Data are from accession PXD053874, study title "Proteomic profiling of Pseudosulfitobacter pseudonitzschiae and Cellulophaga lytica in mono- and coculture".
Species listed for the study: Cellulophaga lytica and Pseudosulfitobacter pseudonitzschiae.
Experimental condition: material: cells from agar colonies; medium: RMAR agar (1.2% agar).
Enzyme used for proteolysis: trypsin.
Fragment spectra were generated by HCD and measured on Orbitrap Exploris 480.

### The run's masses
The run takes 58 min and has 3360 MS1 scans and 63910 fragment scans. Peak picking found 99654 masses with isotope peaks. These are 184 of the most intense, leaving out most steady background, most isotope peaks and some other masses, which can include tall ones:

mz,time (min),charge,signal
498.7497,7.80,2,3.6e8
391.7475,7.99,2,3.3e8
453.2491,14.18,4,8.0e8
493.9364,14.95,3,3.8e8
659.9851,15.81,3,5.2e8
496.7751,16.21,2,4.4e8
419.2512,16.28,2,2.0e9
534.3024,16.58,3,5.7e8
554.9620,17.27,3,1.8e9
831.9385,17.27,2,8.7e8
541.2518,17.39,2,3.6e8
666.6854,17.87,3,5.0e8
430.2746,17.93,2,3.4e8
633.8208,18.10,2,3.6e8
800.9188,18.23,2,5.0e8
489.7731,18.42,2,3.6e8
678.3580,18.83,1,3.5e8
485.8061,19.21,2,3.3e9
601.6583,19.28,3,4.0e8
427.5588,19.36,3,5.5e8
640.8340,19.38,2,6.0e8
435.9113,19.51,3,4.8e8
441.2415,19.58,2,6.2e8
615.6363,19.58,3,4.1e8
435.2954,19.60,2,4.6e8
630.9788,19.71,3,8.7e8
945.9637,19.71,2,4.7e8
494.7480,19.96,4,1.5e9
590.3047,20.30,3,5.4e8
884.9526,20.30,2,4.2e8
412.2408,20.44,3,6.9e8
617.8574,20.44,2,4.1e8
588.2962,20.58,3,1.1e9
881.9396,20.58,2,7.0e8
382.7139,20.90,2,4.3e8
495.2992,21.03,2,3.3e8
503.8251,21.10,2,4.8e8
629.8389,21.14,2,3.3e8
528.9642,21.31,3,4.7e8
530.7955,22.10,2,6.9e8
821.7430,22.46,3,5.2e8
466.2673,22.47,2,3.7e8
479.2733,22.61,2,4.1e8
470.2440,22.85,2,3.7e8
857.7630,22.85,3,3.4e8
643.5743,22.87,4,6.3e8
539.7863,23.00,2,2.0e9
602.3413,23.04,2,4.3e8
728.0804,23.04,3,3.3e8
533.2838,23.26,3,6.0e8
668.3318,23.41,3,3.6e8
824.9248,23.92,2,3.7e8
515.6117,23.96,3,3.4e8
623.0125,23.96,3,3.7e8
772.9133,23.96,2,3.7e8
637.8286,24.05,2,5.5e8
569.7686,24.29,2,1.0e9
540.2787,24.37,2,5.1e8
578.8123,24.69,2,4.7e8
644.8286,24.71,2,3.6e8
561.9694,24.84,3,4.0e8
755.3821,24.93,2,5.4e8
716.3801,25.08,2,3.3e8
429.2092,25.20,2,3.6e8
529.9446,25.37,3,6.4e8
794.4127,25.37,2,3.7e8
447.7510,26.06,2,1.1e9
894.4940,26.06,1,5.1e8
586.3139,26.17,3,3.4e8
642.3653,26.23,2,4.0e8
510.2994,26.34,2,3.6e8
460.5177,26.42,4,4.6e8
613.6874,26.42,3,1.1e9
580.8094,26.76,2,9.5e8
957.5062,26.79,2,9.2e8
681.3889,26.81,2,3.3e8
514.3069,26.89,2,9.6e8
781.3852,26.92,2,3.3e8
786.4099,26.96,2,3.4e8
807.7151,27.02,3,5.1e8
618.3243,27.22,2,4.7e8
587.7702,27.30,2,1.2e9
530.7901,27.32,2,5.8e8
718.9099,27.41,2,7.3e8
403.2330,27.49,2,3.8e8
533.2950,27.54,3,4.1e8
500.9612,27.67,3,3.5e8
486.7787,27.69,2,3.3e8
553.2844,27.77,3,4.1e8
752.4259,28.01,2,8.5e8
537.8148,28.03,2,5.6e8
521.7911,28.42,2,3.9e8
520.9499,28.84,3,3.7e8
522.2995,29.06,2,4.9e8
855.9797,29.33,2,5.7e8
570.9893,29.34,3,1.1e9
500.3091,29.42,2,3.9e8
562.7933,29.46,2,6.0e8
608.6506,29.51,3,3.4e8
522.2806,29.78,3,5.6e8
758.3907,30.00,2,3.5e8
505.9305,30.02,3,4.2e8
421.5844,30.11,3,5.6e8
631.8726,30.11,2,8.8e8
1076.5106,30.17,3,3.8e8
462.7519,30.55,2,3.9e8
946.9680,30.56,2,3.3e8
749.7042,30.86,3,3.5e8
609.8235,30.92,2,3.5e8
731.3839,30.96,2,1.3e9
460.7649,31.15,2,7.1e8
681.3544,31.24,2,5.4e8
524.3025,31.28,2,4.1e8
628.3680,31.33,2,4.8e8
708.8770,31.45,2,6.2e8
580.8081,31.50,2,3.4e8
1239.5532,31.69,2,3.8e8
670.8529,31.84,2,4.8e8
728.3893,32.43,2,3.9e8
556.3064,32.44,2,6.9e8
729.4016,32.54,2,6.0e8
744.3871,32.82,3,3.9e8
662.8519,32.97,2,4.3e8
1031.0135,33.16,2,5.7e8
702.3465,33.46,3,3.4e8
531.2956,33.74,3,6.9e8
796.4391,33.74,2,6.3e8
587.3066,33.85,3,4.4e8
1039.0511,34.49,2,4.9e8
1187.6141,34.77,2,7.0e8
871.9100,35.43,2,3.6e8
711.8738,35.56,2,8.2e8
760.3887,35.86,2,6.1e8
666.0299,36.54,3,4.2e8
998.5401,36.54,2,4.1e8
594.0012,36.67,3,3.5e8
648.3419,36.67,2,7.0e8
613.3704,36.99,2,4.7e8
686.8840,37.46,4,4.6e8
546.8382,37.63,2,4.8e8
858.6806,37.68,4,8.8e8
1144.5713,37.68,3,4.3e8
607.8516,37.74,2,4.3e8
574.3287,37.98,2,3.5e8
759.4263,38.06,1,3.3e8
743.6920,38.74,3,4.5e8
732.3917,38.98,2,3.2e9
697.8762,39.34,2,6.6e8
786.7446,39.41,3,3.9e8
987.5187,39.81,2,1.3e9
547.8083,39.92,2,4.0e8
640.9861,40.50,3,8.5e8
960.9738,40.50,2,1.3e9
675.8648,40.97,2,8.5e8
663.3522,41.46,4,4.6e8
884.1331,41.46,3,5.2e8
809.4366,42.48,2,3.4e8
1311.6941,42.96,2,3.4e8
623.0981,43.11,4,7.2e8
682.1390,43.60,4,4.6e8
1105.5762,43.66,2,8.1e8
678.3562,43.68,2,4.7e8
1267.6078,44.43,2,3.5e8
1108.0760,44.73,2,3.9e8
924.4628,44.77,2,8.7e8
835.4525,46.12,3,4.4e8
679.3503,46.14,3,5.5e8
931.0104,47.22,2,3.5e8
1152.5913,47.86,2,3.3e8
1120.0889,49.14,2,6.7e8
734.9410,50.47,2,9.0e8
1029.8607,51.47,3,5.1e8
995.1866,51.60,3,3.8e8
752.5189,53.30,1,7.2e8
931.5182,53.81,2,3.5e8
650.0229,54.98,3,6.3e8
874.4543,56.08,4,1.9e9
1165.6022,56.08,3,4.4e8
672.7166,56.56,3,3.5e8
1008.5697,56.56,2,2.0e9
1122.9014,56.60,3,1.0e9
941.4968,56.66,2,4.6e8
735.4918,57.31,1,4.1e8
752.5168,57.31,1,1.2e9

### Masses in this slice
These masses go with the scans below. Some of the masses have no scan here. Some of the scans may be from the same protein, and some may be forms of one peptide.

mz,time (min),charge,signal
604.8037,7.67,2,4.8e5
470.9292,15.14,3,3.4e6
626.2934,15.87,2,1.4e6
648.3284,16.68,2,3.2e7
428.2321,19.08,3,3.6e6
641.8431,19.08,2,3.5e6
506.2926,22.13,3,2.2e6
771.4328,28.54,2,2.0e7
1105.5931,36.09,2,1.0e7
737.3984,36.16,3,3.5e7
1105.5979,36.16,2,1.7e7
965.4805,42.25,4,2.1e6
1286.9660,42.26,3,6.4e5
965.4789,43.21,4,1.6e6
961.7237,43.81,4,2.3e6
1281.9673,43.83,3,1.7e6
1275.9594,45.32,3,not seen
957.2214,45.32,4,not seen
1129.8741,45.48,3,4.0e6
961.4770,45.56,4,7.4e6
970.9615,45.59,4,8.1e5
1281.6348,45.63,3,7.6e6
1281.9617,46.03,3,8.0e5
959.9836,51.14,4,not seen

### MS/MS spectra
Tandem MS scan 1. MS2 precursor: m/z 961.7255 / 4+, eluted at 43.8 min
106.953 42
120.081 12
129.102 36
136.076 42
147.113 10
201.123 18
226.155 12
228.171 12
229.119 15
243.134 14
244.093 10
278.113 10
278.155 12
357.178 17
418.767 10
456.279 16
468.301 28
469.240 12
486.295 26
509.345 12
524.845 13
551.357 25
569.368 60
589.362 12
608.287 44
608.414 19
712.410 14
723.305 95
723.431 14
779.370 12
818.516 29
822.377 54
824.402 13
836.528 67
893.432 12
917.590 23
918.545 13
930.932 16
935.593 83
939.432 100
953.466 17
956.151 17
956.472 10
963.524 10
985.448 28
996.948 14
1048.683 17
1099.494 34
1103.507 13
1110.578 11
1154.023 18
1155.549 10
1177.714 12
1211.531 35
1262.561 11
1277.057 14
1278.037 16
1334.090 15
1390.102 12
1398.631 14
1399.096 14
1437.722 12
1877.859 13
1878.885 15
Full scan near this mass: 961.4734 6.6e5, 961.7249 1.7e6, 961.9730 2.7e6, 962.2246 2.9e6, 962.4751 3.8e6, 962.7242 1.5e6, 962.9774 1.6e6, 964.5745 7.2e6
Top hit: EVVKIPGIVLENMDTNVDPKQDFYNYVN(+0.98)GSWMK, 0.99
Peak labels: 147.113 y1, 278.155 y2, 608.287 y5, 723.305 y6, 822.377 y7, 985.448 y8, 1099.494 y9, 1262.561 y10, 1877.859 y15, 939.432 y15++, 996.948 y16++, 1103.507 y18++, 1154.023 y19++, 1211.531 y20++, 1277.057 y21++, 1334.090 y22++, 229.119 b2, 456.279 b4, 569.368 b5, 723.431 b7, 836.528 b8, 418.767 b8++, 935.593 b9, 468.301 b9++, 1048.683 b10, 524.845 b10++, 1177.714 b11, 589.362 b11++, 129.102 y1-H2O, 930.932 y15-NH3++, 1390.102 y23-NH3++, 551.357 b5-H2O, 818.516 b8-H2O, 917.590 b9-H2O, 201.123 a2, 226.155 int PK, 228.171 int VK, 243.134 int LE, 244.093 int EN, 278.113 int YN, 357.178 int LEN, 469.240 int DPKQ, 779.370 int PKQDFY, 120.081 imm(F), 136.076 imm(Y)

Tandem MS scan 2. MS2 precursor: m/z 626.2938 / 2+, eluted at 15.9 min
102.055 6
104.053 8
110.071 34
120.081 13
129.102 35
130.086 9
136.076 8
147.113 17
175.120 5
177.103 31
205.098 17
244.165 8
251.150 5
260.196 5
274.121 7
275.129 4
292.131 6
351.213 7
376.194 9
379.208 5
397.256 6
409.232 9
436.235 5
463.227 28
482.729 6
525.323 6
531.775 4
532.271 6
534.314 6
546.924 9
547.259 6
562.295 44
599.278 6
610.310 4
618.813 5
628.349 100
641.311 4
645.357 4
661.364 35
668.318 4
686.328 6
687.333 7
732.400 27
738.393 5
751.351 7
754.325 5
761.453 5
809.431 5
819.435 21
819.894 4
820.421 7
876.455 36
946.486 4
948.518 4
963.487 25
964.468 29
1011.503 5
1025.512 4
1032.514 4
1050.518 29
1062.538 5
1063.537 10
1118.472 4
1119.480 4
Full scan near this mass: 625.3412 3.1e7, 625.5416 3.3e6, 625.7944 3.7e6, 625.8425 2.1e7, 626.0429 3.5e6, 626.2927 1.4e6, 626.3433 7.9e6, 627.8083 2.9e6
Top hit: no confident match

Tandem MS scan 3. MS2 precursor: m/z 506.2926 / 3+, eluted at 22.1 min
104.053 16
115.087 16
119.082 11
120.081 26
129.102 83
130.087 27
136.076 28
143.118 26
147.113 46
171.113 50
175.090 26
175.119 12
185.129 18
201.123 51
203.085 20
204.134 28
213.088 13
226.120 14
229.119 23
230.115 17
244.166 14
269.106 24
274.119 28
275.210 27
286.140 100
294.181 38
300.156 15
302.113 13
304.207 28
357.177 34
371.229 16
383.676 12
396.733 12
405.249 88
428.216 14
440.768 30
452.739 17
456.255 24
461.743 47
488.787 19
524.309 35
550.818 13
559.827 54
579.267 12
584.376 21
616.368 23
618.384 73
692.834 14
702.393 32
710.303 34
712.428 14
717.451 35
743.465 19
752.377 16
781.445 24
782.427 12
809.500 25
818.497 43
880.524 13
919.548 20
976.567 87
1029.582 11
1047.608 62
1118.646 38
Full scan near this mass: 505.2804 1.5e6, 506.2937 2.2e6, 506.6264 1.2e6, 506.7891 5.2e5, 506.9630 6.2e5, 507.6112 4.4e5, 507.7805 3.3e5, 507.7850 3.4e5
Top hit: LGDIAAGTTVITEKK, 0.99
Peak labels: 147.113 y1, 275.210 y2, 618.384 y5, 717.451 y6, 818.497 y7, 919.548 y8, 976.567 y9, 488.787 y9++, 1047.608 y10, 524.309 y10++, 1118.646 y11, 559.827 y11++, 616.368 y12++, 702.393 y14++, 171.113 b2, 286.140 b3, 129.102 y1-H2O, 130.087 y1-NH3, 550.818 y11-H2O++, 143.118 a2, 185.129 int IA, 201.123 int TV, 229.119 int DI, 230.115 int AGT, 300.156 int DIA, 357.177 int GDIA

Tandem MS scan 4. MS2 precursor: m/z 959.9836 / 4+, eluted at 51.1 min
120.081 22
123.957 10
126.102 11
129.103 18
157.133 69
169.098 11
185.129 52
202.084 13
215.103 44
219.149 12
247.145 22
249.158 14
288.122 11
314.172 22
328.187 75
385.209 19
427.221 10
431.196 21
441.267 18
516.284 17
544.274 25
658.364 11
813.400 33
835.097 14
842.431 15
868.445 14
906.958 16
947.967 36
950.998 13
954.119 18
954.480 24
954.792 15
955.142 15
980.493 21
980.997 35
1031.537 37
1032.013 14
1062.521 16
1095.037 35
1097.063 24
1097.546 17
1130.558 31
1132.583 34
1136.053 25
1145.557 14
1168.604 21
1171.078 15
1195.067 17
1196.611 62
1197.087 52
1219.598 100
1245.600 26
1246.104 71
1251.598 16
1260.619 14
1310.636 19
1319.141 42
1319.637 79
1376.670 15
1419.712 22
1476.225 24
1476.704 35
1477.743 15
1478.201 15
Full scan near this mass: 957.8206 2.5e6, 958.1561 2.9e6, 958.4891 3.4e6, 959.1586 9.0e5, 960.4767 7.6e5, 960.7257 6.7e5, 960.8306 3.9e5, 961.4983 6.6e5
Top hit: unknown

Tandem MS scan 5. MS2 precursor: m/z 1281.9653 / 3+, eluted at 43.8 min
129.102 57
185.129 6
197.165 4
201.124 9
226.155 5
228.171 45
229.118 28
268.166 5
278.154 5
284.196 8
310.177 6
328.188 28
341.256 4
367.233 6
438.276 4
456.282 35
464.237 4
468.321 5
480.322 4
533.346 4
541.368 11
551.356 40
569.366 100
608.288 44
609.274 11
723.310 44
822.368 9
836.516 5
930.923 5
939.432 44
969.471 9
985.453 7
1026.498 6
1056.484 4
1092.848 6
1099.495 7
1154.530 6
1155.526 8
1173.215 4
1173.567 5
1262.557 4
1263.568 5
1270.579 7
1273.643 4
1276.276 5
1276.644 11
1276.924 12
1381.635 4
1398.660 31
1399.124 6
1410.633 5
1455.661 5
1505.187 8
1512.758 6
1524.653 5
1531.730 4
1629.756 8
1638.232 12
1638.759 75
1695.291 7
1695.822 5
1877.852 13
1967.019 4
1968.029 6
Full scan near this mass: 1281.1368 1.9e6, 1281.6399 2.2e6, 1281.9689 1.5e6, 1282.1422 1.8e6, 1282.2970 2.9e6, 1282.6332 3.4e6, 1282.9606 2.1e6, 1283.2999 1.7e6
Same neutral mass as scan 1, at another charge and at about the same time. Recurring here: scan 1's y2, y5, y6, y8, y9, y10, y15 and y15++.
Top hit: EVVKIPGIVLENMDTNVDPKQDFYNYVN(+0.98)GSWMK, 0.90
Peak labels: 278.154 y2, 464.237 y3, 608.288 y5, 723.310 y6, 985.453 y8, 1099.495 y9, 1262.557 y10, 1524.653 y12, 1877.852 y15, 939.432 y15++, 1638.232 y28++, 229.118 b2, 328.188 b3, 456.282 b4, 569.366 b5, 836.516 b8, 1967.019 b18, 129.102 y1-H2O, 930.923 y15-NH3++, 1629.756 y28-NH3++, 310.177 b3-H2O, 438.276 b4-H2O, 551.356 b5-H2O, 201.124 a2, 541.368 a5, 1276.276 prec-NH3+++, 226.155 int PK, 228.171 int VK, 268.166 int IPG, 341.256 int VKI, 367.233 int PGIV, 480.322 int PGIVL, 1263.568 y10 M+1, 1968.029 b18 M+1

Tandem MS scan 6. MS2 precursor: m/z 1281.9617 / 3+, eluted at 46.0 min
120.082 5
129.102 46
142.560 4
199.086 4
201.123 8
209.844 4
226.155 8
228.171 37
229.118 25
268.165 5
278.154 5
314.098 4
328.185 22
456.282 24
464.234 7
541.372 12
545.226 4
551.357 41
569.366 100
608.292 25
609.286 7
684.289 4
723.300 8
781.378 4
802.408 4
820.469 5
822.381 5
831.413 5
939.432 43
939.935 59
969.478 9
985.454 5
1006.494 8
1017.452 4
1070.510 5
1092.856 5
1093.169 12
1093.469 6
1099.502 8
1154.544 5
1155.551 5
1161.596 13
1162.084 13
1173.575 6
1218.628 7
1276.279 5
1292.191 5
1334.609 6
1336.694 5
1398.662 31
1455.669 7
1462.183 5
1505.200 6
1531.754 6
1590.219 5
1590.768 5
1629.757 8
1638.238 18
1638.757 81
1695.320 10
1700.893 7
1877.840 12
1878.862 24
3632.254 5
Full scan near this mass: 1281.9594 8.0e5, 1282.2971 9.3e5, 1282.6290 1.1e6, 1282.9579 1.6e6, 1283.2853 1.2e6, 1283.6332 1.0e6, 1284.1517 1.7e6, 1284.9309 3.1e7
The same neutral mass as scan 1, in a different charge state, but 2 min later. Shared peaks include that scan's y2, y5, y6, y7, y8, y9, y15 and y15++.
Top hit: EVVKIPGIVLENMDTNVDPKQDFYNYVN(+0.98)GSWMK, 0.90
Peak labels: 278.154 y2, 464.234 y3, 608.292 y5, 723.300 y6, 822.381 y7, 985.454 y8, 1099.502 y9, 1877.840 y15, 939.432 y15++, 1638.238 y28++, 229.118 b2, 328.185 b3, 456.282 b4, 569.366 b5, 129.102 y1-H2O, 1629.757 y28-NH3++, 551.357 b5-H2O, 201.123 a2, 541.372 a5, 1276.279 prec-NH3+++, 226.155 int PK, 228.171 int VK, 268.165 int IPG, 120.082 imm(F), 939.935 y15++ M+1

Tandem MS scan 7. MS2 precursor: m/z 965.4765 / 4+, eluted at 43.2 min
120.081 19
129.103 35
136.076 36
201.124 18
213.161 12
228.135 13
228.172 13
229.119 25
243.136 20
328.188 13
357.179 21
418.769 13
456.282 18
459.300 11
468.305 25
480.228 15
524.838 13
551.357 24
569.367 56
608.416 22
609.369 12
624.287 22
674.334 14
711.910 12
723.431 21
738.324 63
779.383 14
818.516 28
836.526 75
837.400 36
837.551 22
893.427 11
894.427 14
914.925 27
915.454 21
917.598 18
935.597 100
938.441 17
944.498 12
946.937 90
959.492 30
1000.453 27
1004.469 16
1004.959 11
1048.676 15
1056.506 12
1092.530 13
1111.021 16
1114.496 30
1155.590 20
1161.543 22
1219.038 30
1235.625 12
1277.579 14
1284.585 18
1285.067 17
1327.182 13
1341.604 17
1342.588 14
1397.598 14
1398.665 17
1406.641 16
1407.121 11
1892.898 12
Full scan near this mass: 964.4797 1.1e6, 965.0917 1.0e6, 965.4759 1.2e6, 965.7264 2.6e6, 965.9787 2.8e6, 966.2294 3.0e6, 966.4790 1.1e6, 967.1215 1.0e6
Relative to scan 5, this peptide measures about 15.00 Da heavier. The peaks in common include scan 5's b2, b3, b4, b5 and b8. Shifted by that mass, divided by the ion's charge: that scan's y6 to 738.324, y8 to 1000.453, y9 to 1114.496, y10 to 1277.579, y15++ to 946.937.
Top hit: EVVKIPGIVLENMDTNVDPKQDFYNYVNGSWM(+15.99)K, 0.99
Peak labels: 480.228 y3, 624.287 y5, 738.324 y6, 837.400 y7, 1000.453 y8, 1114.496 y9, 1277.579 y10, 1892.898 y15, 946.937 y15++, 1111.021 y18++, 1161.543 y19++, 1219.038 y20++, 1284.585 y21++, 1341.604 y22++, 229.119 b2, 328.188 b3, 456.282 b4, 569.367 b5, 723.431 b7, 836.526 b8, 418.769 b8++, 935.597 b9, 468.305 b9++, 1048.676 b10, 524.838 b10++, 711.910 b13++, 129.103 y1-H2O, 674.334 y6-CH4SO, 1406.641 y11-H2O, 938.441 y15-NH3++, 1397.598 y23-NH3++, 551.357 b5-H2O, 818.516 b8-H2O, 917.598 b9-H2O, 459.300 b9-H2O++, 201.124 a2, 213.161 int IV, 228.172 int VK, 243.136 int LE, 357.179 int LEN, 120.081 imm(F), 136.076 imm(Y)

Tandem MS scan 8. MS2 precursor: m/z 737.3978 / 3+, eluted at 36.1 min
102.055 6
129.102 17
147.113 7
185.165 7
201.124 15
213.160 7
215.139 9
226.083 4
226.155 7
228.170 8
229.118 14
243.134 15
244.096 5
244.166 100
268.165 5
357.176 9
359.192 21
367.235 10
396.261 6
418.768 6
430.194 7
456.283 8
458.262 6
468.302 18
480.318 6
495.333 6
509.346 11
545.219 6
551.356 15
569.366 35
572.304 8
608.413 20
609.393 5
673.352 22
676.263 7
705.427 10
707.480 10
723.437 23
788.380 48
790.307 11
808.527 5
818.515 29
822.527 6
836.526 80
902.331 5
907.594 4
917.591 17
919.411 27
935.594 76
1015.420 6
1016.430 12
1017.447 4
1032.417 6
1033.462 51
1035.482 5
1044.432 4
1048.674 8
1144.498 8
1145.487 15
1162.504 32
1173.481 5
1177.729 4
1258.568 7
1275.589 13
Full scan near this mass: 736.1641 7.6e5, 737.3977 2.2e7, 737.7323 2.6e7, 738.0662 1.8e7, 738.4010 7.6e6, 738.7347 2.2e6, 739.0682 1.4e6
Against scan 6, the neutral mass is about 1633.69 Da lighter. Shared peaks include scan 6's b2, b4 and b5.
Top hit: EVVKIPGIVLENMDTNVDPK, 0.99
Peak labels: 147.113 y1, 244.166 y2, 359.192 y3, 458.262 y4, 572.304 y5, 673.352 y6, 788.380 y7, 919.411 y8, 1033.462 y9, 1162.504 y10, 1275.589 y11, 229.118 b2, 456.283 b4, 569.366 b5, 723.437 b7, 836.526 b8, 418.768 b8++, 935.594 b9, 468.302 b9++, 1048.674 b10, 1177.729 b11, 129.102 y1-H2O, 226.155 y2-H2O, 1016.430 y9-NH3, 1144.498 y10-H2O, 1145.487 y10-NH3, 1258.568 y11-NH3, 551.356 b5-H2O, 705.427 b7-H2O, 818.515 b8-H2O, 917.591 b9-H2O, 102.055 a1, 201.124 a2, 808.527 a8, 907.594 a9, 185.165 int IV-CO, 213.160 int IV, 215.139 int LE-CO, 228.170 int VK, 243.134 int LE, 268.165 int IPG, 357.176 int LEN, 367.235 int PGIV, 396.261 int KIPG, 430.194 int DTNV, 480.318 int PGIVL

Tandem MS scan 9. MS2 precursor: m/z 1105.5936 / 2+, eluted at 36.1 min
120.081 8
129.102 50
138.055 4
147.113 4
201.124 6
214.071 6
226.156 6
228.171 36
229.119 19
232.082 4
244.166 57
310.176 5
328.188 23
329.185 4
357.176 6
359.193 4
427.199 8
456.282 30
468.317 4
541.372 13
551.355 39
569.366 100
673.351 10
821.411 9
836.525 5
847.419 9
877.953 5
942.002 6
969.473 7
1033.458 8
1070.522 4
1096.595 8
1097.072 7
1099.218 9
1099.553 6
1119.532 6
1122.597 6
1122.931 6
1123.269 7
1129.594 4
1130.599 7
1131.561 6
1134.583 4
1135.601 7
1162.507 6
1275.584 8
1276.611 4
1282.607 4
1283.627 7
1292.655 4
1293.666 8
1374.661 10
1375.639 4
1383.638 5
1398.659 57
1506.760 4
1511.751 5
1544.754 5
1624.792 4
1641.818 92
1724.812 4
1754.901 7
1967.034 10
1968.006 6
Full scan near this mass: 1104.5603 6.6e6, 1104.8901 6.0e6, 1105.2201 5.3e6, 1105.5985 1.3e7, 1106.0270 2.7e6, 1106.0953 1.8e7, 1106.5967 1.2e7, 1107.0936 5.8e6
Same neutral mass as scan 8, in a different charge state and at about the same time. Recurring here: scan 8's b8, y1, y2, y3, y6, y9, y10 and y11.
Top hit: EVVKIPGIVLENMDTNVDPK, 0.99
Peak labels: 147.113 y1, 244.166 y2, 359.193 y3, 673.351 y6, 1033.458 y9, 1162.507 y10, 1275.584 y11, 1374.661 y12, 1544.754 y14, 1641.818 y15, 821.411 y15++, 1754.901 y16, 877.953 y16++, 942.002 y17++, 229.119 b2, 328.188 b3, 456.282 b4, 569.366 b5, 836.525 b8, 1967.034 b18, 129.102 y1-H2O, 226.156 y2-H2O, 1624.792 y15-NH3, 310.176 b3-H2O, 551.355 b5-H2O, 201.124 a2, 541.372 a5, 1096.595 prec-H2O++, 1097.072 prec-NH3++, 228.171 int VK, 357.176 int LEN

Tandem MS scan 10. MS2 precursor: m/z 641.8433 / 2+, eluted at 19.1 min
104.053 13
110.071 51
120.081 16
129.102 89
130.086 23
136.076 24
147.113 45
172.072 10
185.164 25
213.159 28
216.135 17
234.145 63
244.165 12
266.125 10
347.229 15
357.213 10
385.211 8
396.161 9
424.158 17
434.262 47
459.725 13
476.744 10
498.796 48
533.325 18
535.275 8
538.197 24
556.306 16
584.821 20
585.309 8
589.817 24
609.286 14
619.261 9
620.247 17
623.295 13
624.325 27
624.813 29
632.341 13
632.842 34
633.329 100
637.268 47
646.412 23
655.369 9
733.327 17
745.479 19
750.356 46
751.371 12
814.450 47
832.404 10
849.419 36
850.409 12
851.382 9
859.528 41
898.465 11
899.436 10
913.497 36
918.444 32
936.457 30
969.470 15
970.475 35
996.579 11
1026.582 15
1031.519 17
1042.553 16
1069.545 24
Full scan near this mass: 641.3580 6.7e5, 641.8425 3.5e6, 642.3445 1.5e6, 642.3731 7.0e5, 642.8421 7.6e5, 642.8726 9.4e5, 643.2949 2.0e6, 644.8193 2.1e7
Top hit: NGDHNVIVSLSK, 0.99
Peak labels: 147.113 y1, 234.145 y2, 347.229 y3, 434.262 y4, 533.325 y5, 646.412 y6, 745.479 y7, 859.528 y8, 996.579 y9, 498.796 y9++, 556.306 y10++, 584.821 y11++, 172.072 b2, 424.158 b4, 538.197 b5, 637.268 b6, 750.356 b7, 849.419 b8, 936.457 b9, 129.102 y1-H2O, 130.086 y1-NH3, 216.135 y2-H2O, 619.261 b6-H2O, 620.247 b6-NH3, 733.327 b7-NH3, 832.404 b8-NH3, 918.444 b9-H2O, 459.725 b9-H2O++, 1031.519 b10-H2O, 396.161 a4, 632.842 prec-H2O++, 633.329 prec-NH3++, 185.164 int VI-CO, 213.159 int VI, 110.071 imm(H)

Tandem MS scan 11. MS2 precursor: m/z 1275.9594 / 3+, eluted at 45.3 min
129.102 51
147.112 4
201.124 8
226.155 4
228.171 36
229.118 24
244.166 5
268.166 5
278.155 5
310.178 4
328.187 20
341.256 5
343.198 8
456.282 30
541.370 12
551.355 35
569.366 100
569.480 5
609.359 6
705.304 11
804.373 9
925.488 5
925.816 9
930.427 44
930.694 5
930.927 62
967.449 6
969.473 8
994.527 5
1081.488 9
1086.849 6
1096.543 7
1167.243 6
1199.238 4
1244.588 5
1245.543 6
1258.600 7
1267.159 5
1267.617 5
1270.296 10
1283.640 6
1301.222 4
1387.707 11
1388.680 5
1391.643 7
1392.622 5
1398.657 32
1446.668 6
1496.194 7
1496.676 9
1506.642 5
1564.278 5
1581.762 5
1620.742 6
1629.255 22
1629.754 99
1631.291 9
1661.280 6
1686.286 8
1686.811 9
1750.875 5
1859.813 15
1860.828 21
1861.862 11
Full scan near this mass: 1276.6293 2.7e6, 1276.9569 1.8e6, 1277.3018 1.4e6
Top hit: EVVKIPGIVLENMDTNVDPKQDFYNYVN(-17.03)GSWMK, 0.35
Peak labels: 147.112 y1, 278.155 y2, 705.304 y6, 804.373 y7, 967.449 y8, 1081.488 y9, 1506.642 y12, 930.427 y15++, 1629.255 y28++, 229.118 b2, 328.187 b3, 456.282 b4, 569.366 b5, 129.102 y1-H2O, 1620.742 y28-NH3++, 310.178 b3-H2O, 551.355 b5-H2O, 201.124 a2, 541.370 a5, 1270.296 prec-NH3+++, 268.166 int IPG, 341.256 int VKI, 609.359 int PGIVLE, 930.927 y15++ M+1

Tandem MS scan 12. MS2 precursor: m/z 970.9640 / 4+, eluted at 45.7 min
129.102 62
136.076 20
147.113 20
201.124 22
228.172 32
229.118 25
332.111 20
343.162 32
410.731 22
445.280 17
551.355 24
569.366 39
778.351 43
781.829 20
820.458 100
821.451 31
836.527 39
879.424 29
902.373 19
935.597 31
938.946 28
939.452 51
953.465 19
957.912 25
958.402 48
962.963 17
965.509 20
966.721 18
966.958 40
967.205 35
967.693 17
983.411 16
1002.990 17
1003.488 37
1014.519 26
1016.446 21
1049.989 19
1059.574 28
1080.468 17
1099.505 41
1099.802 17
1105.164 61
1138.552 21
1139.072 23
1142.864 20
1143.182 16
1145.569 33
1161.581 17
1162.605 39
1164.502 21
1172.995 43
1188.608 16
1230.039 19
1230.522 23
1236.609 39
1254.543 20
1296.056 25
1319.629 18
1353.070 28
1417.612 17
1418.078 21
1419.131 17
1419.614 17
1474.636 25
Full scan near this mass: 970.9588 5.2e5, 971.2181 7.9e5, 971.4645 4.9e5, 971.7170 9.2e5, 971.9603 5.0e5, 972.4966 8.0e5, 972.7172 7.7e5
Top hit: EVVKIPGIVLENMDTNVDPKQDFYNYVNGSWMK and a calcium ion in place of two protons (+37.947 Da), position not fixed by the fragments, 0.40
Peak labels: 147.113 y1, 938.946 y15++, 1230.039 y20++, 229.118 b2, 569.366 b5, 836.527 b8, 935.597 b9, 1002.990 b18++, 129.102 y1-H2O, 551.355 b5-H2O, 201.124 a2, 966.721 prec-NH3++++, 136.076 imm(Y), 939.452 y15++ M+1, 1003.488 b18++ M+1

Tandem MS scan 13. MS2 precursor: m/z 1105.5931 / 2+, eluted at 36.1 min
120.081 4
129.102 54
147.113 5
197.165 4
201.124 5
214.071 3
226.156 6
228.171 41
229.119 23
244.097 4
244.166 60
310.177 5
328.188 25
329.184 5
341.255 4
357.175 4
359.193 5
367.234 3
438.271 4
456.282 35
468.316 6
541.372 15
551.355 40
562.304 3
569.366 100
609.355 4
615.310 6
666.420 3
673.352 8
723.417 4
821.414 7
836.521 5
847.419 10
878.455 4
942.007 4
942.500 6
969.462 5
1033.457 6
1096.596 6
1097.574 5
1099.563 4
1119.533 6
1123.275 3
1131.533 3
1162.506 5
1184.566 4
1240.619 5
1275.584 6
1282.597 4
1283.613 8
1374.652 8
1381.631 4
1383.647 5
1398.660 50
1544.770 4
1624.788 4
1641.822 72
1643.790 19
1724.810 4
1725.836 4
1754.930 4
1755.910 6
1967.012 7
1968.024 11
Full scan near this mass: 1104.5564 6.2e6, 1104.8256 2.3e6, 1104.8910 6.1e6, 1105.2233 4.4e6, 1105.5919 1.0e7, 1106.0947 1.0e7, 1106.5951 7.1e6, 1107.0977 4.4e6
The same neutral mass as scan 8, at another charge and at about the same time. Recurring here: that scan's b8, y1, y2, y3, y6, y9, y10 and y11.
Top hit: EVVKIPGIVLENMDTNVDPK, 0.99
Peak labels: 147.113 y1, 244.166 y2, 359.193 y3, 673.352 y6, 1033.457 y9, 1162.506 y10, 1275.584 y11, 1374.652 y12, 1544.770 y14, 1641.822 y15, 821.414 y15++, 1754.930 y16, 942.007 y17++, 229.119 b2, 328.188 b3, 456.282 b4, 569.366 b5, 666.420 b6, 836.521 b8, 1967.012 b18, 129.102 y1-H2O, 226.156 y2-H2O, 1624.788 y15-NH3, 310.177 b3-H2O, 438.271 b4-H2O, 551.355 b5-H2O, 201.124 a2, 541.372 a5, 1096.596 prec-H2O++, 228.171 int VK, 341.255 int VKI, 357.175 int LEN, 367.234 int PGIV, 942.500 y17++ M+1, 1968.024 b18 M+1

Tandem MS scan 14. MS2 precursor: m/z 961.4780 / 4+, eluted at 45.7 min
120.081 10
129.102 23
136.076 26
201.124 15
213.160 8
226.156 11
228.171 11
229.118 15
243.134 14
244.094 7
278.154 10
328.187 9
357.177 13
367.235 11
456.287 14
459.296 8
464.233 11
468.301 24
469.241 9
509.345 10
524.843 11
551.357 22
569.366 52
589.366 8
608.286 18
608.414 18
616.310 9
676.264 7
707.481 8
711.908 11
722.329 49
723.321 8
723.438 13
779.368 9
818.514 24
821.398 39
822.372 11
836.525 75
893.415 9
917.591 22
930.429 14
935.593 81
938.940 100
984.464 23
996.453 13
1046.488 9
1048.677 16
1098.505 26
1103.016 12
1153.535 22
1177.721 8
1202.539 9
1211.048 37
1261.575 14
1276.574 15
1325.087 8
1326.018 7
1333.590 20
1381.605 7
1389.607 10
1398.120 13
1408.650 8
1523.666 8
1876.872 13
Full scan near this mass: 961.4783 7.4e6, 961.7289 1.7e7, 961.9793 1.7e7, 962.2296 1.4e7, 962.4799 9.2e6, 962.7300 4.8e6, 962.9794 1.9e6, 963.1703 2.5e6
Compared with scan 6, the neutral mass is about 0.98 Da lighter. Shared peaks include scan 6's b2, b3, b4, b5, y2, y3 and y5. Shifted by that mass: that scan's y6 to 722.329, y7 to 821.398, y8 to 984.464, y9 to 1098.505, y15 to 1876.872.
Top hit: EVVKIPGIVLENMDTNVDPKQDFYNYVNGSWMK, 0.99
Peak labels: 278.154 y2, 464.233 y3, 608.286 y5, 722.329 y6, 821.398 y7, 984.464 y8, 1098.505 y9, 1261.575 y10, 1408.650 y11, 1523.666 y12, 1876.872 y15, 938.940 y15++, 996.453 y16++, 1103.016 y18++, 1153.535 y19++, 1211.048 y20++, 1276.574 y21++, 1333.590 y22++, 1398.120 y23++, 229.118 b2, 328.187 b3, 456.287 b4, 569.366 b5, 723.438 b7, 836.525 b8, 935.593 b9, 468.301 b9++, 1048.677 b10, 524.843 b10++, 1177.721 b11, 589.366 b11++, 711.908 b13++, 129.102 y1-H2O, 930.429 y15-NH3++, 1202.539 y20-NH3++, 1325.087 y22-NH3++, 1389.607 y23-NH3++, 551.357 b5-H2O, 818.514 b8-H2O, 917.591 b9-H2O, 459.296 b9-H2O++, 201.124 a2, 213.160 int IV, 226.156 int PK, 228.171 int VK, 243.134 int LE, 244.094 int EN, 357.177 int LEN, 367.235 int PGIV, 469.241 int DPKQ, 616.310 int PKQDF, 120.081 imm(F), 136.076 imm(Y)

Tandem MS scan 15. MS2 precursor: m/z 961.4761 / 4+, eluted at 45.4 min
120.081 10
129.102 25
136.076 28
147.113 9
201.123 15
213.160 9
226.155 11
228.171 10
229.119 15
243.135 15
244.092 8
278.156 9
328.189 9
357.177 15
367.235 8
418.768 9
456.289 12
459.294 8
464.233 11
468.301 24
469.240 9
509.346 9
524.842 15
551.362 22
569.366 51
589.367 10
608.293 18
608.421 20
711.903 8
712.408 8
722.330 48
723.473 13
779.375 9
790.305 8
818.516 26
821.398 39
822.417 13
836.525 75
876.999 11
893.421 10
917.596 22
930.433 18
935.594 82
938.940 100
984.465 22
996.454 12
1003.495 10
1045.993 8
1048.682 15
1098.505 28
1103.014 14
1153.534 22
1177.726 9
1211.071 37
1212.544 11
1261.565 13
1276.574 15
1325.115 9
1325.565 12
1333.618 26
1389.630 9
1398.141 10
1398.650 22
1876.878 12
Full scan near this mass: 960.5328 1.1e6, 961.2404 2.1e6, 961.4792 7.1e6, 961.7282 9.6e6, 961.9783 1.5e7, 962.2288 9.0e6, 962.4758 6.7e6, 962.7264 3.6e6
Same precursor as scan 14 and at about the same time. The peaks in common include scan 14's y9, y10, y15, y15++, y16++, y18++, y19++ and y21++.
Top hit: EVVKIPGIVLENMDTNVDPKQDFYNYVNGSWMK, 0.99
Peak labels: 147.113 y1, 278.156 y2, 464.233 y3, 608.293 y5, 722.330 y6, 821.398 y7, 984.465 y8, 1098.505 y9, 1261.565 y10, 1876.878 y15, 938.940 y15++, 996.454 y16++, 1045.993 y17++, 1103.014 y18++, 1153.534 y19++, 1276.574 y21++, 229.119 b2, 328.189 b3, 456.289 b4, 569.366 b5, 836.525 b8, 418.768 b8++, 935.594 b9, 468.301 b9++, 1048.682 b10, 524.842 b10++, 1177.726 b11, 589.367 b11++, 711.903 b13++, 129.102 y1-H2O, 930.433 y15-NH3++, 551.362 b5-H2O, 818.516 b8-H2O, 917.596 b9-H2O, 459.294 b9-H2O++, 201.123 a2, 213.160 int IV, 226.155 int PK, 228.171 int VK, 243.135 int LE, 244.092 int EN, 357.177 int LEN, 367.235 int PGIV, 469.240 int DPKQ, 779.375 int PKQDFY, 120.081 imm(F), 136.076 imm(Y), 712.408 b13++ M+1

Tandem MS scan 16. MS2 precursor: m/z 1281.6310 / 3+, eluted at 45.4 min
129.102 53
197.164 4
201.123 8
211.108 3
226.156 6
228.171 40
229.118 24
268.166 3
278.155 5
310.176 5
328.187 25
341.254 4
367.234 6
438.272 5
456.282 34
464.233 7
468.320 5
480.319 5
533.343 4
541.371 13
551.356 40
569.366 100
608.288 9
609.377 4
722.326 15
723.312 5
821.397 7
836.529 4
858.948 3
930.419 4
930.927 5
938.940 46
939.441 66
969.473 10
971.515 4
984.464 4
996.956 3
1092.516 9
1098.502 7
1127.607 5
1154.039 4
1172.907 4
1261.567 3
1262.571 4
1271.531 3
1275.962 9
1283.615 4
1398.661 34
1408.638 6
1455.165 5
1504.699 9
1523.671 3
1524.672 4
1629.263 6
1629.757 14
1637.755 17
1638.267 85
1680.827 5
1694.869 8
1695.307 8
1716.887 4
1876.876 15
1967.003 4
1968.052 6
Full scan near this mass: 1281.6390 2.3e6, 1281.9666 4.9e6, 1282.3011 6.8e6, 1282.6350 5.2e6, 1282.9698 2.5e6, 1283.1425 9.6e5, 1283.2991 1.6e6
Same neutral mass as scan 15, at another charge and at about the same time. Recurring here: scan 15's y5, y6, y7, y8, y9, y10, y15 and y15++.
Top hit: EVVKIPGIVLENMDTNVDPKQDFYNYVNGSWMK, 0.99
Peak labels: 278.155 y2, 464.233 y3, 608.288 y5, 722.326 y6, 821.397 y7, 984.464 y8, 1098.502 y9, 1261.567 y10, 1408.638 y11, 1523.671 y12, 1876.876 y15, 938.940 y15++, 1637.755 y28++, 229.118 b2, 328.187 b3, 456.282 b4, 569.366 b5, 836.529 b8, 1967.003 b18, 129.102 y1-H2O, 930.419 y15-NH3++, 1629.263 y28-NH3++, 211.108 b2-H2O, 310.176 b3-H2O, 438.272 b4-H2O, 551.356 b5-H2O, 201.123 a2, 541.371 a5, 1275.962 prec-NH3+++, 226.156 int PK, 228.171 int VK, 268.166 int IPG, 341.254 int VKI, 367.234 int PGIV, 480.319 int PGIVL, 930.927 y15-NH3++ M+1, 939.441 y15++ M+1, 1262.571 y10 M+1, 1524.672 y12 M+1, 1629.757 y28-NH3++ M+1

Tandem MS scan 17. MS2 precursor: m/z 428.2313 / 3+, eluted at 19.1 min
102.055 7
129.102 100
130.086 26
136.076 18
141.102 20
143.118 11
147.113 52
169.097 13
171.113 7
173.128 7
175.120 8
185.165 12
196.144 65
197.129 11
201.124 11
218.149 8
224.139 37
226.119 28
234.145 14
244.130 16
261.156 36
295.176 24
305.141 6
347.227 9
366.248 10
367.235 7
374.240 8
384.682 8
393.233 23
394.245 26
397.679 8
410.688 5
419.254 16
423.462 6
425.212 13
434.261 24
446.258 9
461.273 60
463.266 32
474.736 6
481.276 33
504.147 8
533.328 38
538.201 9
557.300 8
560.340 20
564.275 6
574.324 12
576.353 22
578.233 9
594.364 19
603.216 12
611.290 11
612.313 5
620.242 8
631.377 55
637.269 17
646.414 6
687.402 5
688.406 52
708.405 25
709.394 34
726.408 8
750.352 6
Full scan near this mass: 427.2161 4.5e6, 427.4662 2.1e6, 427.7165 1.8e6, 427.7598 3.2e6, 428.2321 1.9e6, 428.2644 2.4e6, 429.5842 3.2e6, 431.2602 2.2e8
The same neutral mass as scan 10, at another charge and at about the same time. The peaks in common include scan 10's b6, b7, y1, y2, y3, y4, y5 and y6.
Top hit: NGDHNVIVSLSK, 0.99
Peak labels: 147.113 y1, 234.145 y2, 347.227 y3, 434.261 y4, 533.328 y5, 646.414 y6, 538.201 b5, 637.269 b6, 750.352 b7, 425.212 b8++, 129.102 y1-H2O, 130.086 y1-NH3, 620.242 b6-NH3

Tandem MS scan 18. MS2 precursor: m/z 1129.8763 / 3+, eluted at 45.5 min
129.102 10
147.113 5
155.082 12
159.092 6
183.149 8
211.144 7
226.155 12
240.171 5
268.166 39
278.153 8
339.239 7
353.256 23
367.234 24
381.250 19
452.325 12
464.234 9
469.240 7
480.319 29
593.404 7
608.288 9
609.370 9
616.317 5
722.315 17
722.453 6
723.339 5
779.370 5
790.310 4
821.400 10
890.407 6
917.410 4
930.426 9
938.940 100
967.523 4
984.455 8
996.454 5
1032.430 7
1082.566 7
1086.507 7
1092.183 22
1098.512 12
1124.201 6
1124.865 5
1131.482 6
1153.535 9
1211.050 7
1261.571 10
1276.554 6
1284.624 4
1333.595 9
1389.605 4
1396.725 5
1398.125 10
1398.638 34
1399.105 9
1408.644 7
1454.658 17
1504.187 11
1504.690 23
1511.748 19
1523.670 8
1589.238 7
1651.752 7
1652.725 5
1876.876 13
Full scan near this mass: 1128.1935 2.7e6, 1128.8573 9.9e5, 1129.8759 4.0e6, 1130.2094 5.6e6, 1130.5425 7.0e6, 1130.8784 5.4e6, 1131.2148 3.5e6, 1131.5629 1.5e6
Against scan 16, the neutral mass is about 455.26 Da lighter. Shared peaks include scan 16's y7, y8, y9, y10, y11, y12, y15 and y15++. Moved by the same mass: that scan's b18 to 1511.748 (b14 here).
Top hit: IPGIVLENMDTNVDPKQDFYNYVNGSWMK, 0.99
Peak labels: 147.113 y1, 278.153 y2, 464.234 y3, 608.288 y5, 821.400 y7, 984.455 y8, 1098.512 y9, 1261.571 y10, 1408.644 y11, 1523.670 y12, 1651.752 y13, 890.407 y14++, 1876.876 y15, 938.940 y15++, 996.454 y16++, 1153.535 y19++, 1211.050 y20++, 1276.554 y21++, 1333.595 y22++, 1398.125 y23++, 1454.658 y24++, 1504.187 y25++, 1589.238 y27++, 1092.183 y28+++, 211.144 b2, 268.166 b3, 381.250 b4, 480.319 b5, 593.404 b6, 722.453 b7, 967.523 b9, 1082.566 b10, 1396.725 b13, 1511.748 b14, 129.102 y1-H2O, 930.426 y15-NH3++, 1389.605 y23-NH3++, 183.149 a2, 240.171 a3, 353.256 a4, 452.325 a5, 1124.201 prec-NH3+++, 155.082 int PG, 226.155 int PK, 367.234 int PGIV, 469.240 int DPKQ, 779.370 int PKQDFY, 159.092 imm(W), 1504.690 y25++ M+1

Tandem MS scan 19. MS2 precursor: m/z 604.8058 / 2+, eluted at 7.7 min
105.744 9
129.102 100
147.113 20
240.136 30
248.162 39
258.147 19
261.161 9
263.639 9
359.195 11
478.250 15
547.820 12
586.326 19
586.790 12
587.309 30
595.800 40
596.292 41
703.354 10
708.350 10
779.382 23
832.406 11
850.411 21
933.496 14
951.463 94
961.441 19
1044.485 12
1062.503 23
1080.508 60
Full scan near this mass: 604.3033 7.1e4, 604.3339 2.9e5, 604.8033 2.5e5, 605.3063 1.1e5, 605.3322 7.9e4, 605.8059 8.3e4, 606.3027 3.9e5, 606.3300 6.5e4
Top hit: KETAATETETK, 0.99
Peak labels: 147.113 y1, 248.162 y2, 478.250 y4, 708.350 y6, 779.382 y7, 850.411 y8, 951.463 y9, 1080.508 y10, 258.147 b2, 359.195 b3, 832.406 b8, 961.441 b9, 1062.503 b10, 129.102 y1-H2O, 240.136 b2-H2O, 1044.485 b10-H2O, 595.800 prec-H2O++, 596.292 prec-NH3++

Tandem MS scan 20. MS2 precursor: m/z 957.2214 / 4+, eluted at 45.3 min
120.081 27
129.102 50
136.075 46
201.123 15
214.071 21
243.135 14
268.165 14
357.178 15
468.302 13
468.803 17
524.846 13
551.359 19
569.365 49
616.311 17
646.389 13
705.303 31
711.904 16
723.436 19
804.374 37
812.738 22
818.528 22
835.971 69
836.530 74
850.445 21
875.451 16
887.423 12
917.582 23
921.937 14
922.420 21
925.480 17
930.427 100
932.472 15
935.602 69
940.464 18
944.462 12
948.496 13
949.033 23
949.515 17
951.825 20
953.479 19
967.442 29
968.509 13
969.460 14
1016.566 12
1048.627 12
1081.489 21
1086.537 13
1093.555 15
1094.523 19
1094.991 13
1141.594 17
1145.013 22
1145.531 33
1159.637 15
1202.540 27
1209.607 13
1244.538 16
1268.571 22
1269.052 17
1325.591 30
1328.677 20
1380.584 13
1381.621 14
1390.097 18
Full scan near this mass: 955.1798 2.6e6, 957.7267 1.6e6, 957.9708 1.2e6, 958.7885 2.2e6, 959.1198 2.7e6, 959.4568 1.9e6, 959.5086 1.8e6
Top hit: EVVKIPGIVLENMDTNVDPKQDFYNYVN(-17.03)GSWMK, 0.35
Peak labels: 705.303 y6, 804.374 y7, 967.442 y8, 1081.489 y9, 1244.538 y10, 930.427 y15++, 1145.013 y19++, 1202.540 y20++, 569.365 b5, 723.436 b7, 836.530 b8, 935.602 b9, 468.302 b9++, 524.846 b10++, 646.389 b12++, 711.904 b13++, 129.102 y1-H2O, 1380.584 y23-H2O++, 551.359 b5-H2O, 818.528 b8-H2O, 917.582 b9-H2O, 1209.607 b22-NH3++, 201.123 a2, 243.135 int LE, 268.165 int IPG, 357.178 int LEN, 616.311 int PKQDF, 120.081 imm(F), 136.075 imm(Y)

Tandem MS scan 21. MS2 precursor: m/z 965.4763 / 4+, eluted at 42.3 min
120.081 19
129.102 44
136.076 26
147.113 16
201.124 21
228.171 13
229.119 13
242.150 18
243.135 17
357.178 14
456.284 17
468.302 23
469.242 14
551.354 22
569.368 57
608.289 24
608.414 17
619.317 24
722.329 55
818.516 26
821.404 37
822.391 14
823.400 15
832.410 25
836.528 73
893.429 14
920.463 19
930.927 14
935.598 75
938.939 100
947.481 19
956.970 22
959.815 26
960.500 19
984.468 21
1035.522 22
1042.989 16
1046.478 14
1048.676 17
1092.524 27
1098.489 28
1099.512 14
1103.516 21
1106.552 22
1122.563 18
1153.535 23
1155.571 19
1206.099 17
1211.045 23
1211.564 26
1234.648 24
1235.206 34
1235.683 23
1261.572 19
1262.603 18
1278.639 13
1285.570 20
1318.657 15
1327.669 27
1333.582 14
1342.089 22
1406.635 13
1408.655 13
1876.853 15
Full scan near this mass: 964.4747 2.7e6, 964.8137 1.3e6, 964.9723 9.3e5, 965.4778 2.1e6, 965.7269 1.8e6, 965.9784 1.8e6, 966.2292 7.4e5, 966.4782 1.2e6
Same precursor as scan 7. A modification may sit on another residue here, which would move the fragments between the two sites. Shared peaks include scan 7's b2, b4, b5, b8, b9, b9++ and b10.
Top hit: EVVKIPGIVLENM(+15.99)DTNVDPKQDFYNYVNGSWMK, 0.99
Peak labels: 147.113 y1, 608.289 y5, 722.329 y6, 821.404 y7, 984.468 y8, 1261.572 y10, 1408.655 y11, 1876.853 y15, 938.939 y15++, 1153.535 y19++, 1211.045 y20++, 229.119 b2, 456.284 b4, 569.368 b5, 836.528 b8, 935.598 b9, 468.302 b9++, 1048.676 b10, 129.102 y1-H2O, 551.354 b5-H2O, 818.516 b8-H2O, 201.124 a2, 228.171 int VK, 243.135 int LE, 357.178 int LEN, 469.242 int DPKQ, 120.081 imm(F), 136.076 imm(Y)

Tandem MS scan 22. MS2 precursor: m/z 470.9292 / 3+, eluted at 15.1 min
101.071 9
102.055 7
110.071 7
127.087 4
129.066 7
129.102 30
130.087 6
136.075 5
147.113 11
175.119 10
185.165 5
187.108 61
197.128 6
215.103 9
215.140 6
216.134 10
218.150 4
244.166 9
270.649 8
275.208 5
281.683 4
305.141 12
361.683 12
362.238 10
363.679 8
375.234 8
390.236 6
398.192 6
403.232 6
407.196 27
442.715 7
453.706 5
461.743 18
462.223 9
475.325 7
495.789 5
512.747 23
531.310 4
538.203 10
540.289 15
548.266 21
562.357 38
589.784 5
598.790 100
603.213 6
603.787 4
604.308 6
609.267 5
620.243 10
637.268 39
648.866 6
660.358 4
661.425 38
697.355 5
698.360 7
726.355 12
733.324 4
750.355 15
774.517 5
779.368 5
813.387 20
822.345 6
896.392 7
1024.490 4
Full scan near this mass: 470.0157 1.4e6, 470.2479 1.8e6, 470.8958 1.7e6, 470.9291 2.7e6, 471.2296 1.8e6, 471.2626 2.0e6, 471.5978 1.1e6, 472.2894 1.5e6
Against scan 17, this peptide measures about 128.09 Da heavier. Shared peaks include scan 17's b5, b6, b7 and y1. Moved by the same mass: scan 17's y2 to 362.238 (y3 here), y3 to 475.325 (y4 here), y4 to 562.357 (y5 here), y5 to 661.425 (y6 here), y6 to 774.517 (y7 here).
Top hit: NGDHNVIVSLSKK, 0.99
Peak labels: 147.113 y1, 275.208 y2, 362.238 y3, 475.325 y4, 562.357 y5, 281.683 y5++, 661.425 y6, 774.517 y7, 648.866 y12++, 538.203 b5, 637.268 b6, 750.355 b7, 129.102 y1-H2O, 130.087 y1-NH3, 620.243 b6-NH3, 733.324 b7-NH3, 110.071 imm(H)

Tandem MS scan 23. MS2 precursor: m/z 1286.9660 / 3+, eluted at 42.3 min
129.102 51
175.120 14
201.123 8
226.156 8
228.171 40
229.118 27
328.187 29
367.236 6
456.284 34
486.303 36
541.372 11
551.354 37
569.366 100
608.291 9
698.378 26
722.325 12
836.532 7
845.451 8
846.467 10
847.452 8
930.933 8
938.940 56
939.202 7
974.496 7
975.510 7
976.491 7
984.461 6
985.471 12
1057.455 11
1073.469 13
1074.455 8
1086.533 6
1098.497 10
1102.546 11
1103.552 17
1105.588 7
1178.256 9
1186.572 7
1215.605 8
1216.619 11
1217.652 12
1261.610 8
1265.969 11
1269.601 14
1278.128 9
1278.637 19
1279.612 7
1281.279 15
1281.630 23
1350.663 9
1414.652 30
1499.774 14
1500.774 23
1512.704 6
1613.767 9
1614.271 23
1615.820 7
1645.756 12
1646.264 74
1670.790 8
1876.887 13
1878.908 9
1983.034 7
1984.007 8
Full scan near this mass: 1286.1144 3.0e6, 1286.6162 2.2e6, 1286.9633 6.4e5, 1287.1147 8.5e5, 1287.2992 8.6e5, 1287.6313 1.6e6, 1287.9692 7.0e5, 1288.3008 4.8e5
Same neutral mass as scan 21, in a different charge state and at about the same time. Shared peaks include that scan's b4, b5, b8, y5, y6, y8, y15 and y15++.
Top hit: EVVKIPGIVLENM(+15.99)DTNVDPKQDFYNYVNGSWMK, 0.90
Peak labels: 608.291 y5, 722.325 y6, 984.461 y8, 1098.497 y9, 1876.887 y15, 938.940 y15++, 1645.756 y28++, 229.118 b2, 328.187 b3, 456.284 b4, 569.366 b5, 836.532 b8, 1983.034 b18, 129.102 y1-H2O, 1613.767 y28-CH4SO++, 551.354 b5-H2O, 201.123 a2, 541.372 a5, 1281.279 prec-NH3+++, 367.236 int PGIV, 1614.271 y28-CH4SO++ M+1

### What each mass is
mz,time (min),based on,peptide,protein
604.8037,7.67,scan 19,KETAATETETK,Endothelin-converting enzyme 1 (F0RA58)
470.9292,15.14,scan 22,NGDHNVIVSLSKK,RDD domain containing protein (F0RGL6)
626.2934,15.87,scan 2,not assigned,-
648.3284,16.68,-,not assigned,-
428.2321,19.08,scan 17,NGDHNVIVSLSK,RDD domain containing protein (F0RGL6)
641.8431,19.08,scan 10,NGDHNVIVSLSK,RDD domain containing protein (F0RGL6)
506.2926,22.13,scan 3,LGDIAAGTTVITEKK,RDD domain containing protein (F0RGL6)
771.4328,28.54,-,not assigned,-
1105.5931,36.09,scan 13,EVVKIPGIVLENMDTNVDPK,Endothelin-converting enzyme 1 (F0RA58)
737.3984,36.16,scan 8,EVVKIPGIVLENMDTNVDPK,Endothelin-converting enzyme 1 (F0RA58)
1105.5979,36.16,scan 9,EVVKIPGIVLENMDTNVDPK,Endothelin-converting enzyme 1 (F0RA58)
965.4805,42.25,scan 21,EVVKIPGIVLENM(+15.99)DTNVDPKQDFYNYVNGSWMK,Endothelin-converting enzyme 1 (F0RA58)
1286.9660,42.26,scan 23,EVVKIPGIVLENM(+15.99)DTNVDPKQDFYNYVNGSWMK,Endothelin-converting enzyme 1 (F0RA58)
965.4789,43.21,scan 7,EVVKIPGIVLENMDTNVDPKQDFYNYVNGSWM(+15.99)K,Endothelin-converting enzyme 1 (F0RA58)
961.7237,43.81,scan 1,EVVKIPGIVLENMDTNVDPKQDFYNYVN(+0.98)GSWMK,Endothelin-converting enzyme 1 (F0RA58)
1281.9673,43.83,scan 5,EVVKIPGIVLENMDTNVDPKQDFYNYVN(+0.98)GSWMK,Endothelin-converting enzyme 1 (F0RA58)
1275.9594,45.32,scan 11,EVVKIPGIVLENMDTNVDPKQDFYNYVN(-17.03)GSWMK (only a guess),"Endothelin-converting enzyme 1 (F0RA58), if the peptide is right"
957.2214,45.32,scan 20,EVVKIPGIVLENMDTNVDPKQDFYNYVN(-17.03)GSWMK (only a guess),"Endothelin-converting enzyme 1 (F0RA58), if the peptide is right"
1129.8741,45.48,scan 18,IPGIVLENMDTNVDPKQDFYNYVNGSWMK,Endothelin-converting enzyme 1 (F0RA58)
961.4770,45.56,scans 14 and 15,EVVKIPGIVLENMDTNVDPKQDFYNYVNGSWMK,Endothelin-converting enzyme 1 (F0RA58)
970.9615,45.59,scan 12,"EVVKIPGIVLENMDTNVDPKQDFYNYVNGSWMK plus a calcium ion in place of two protons (+37.947 Da), site not determined (only a guess)","Endothelin-converting enzyme 1 (F0RA58), if the peptide is right"
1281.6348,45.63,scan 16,EVVKIPGIVLENMDTNVDPKQDFYNYVNGSWMK,Endothelin-converting enzyme 1 (F0RA58)
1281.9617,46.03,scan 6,EVVKIPGIVLENMDTNVDPKQDFYNYVN(+0.98)GSWMK,Endothelin-converting enzyme 1 (F0RA58)
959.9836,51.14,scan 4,not assigned,-

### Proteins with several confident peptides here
- Scans 1, 5, 6, 7, 8, 9, 13, 14, 15, 16, 18, 19, 21 and 23: 4 peptides of Endothelin-converting enzyme 1 (Celly_1578, F0RA58). These scans cover residues 27-70 of its 694 residues. Scans 11, 12 and 20 may belong here too.
- Scans 3, 10, 17 and 22: 3 peptides of RDD domain containing protein (Celly_0206, F0RGL6). These scans cover residues 137-151 and 195-207 of its 238 residues.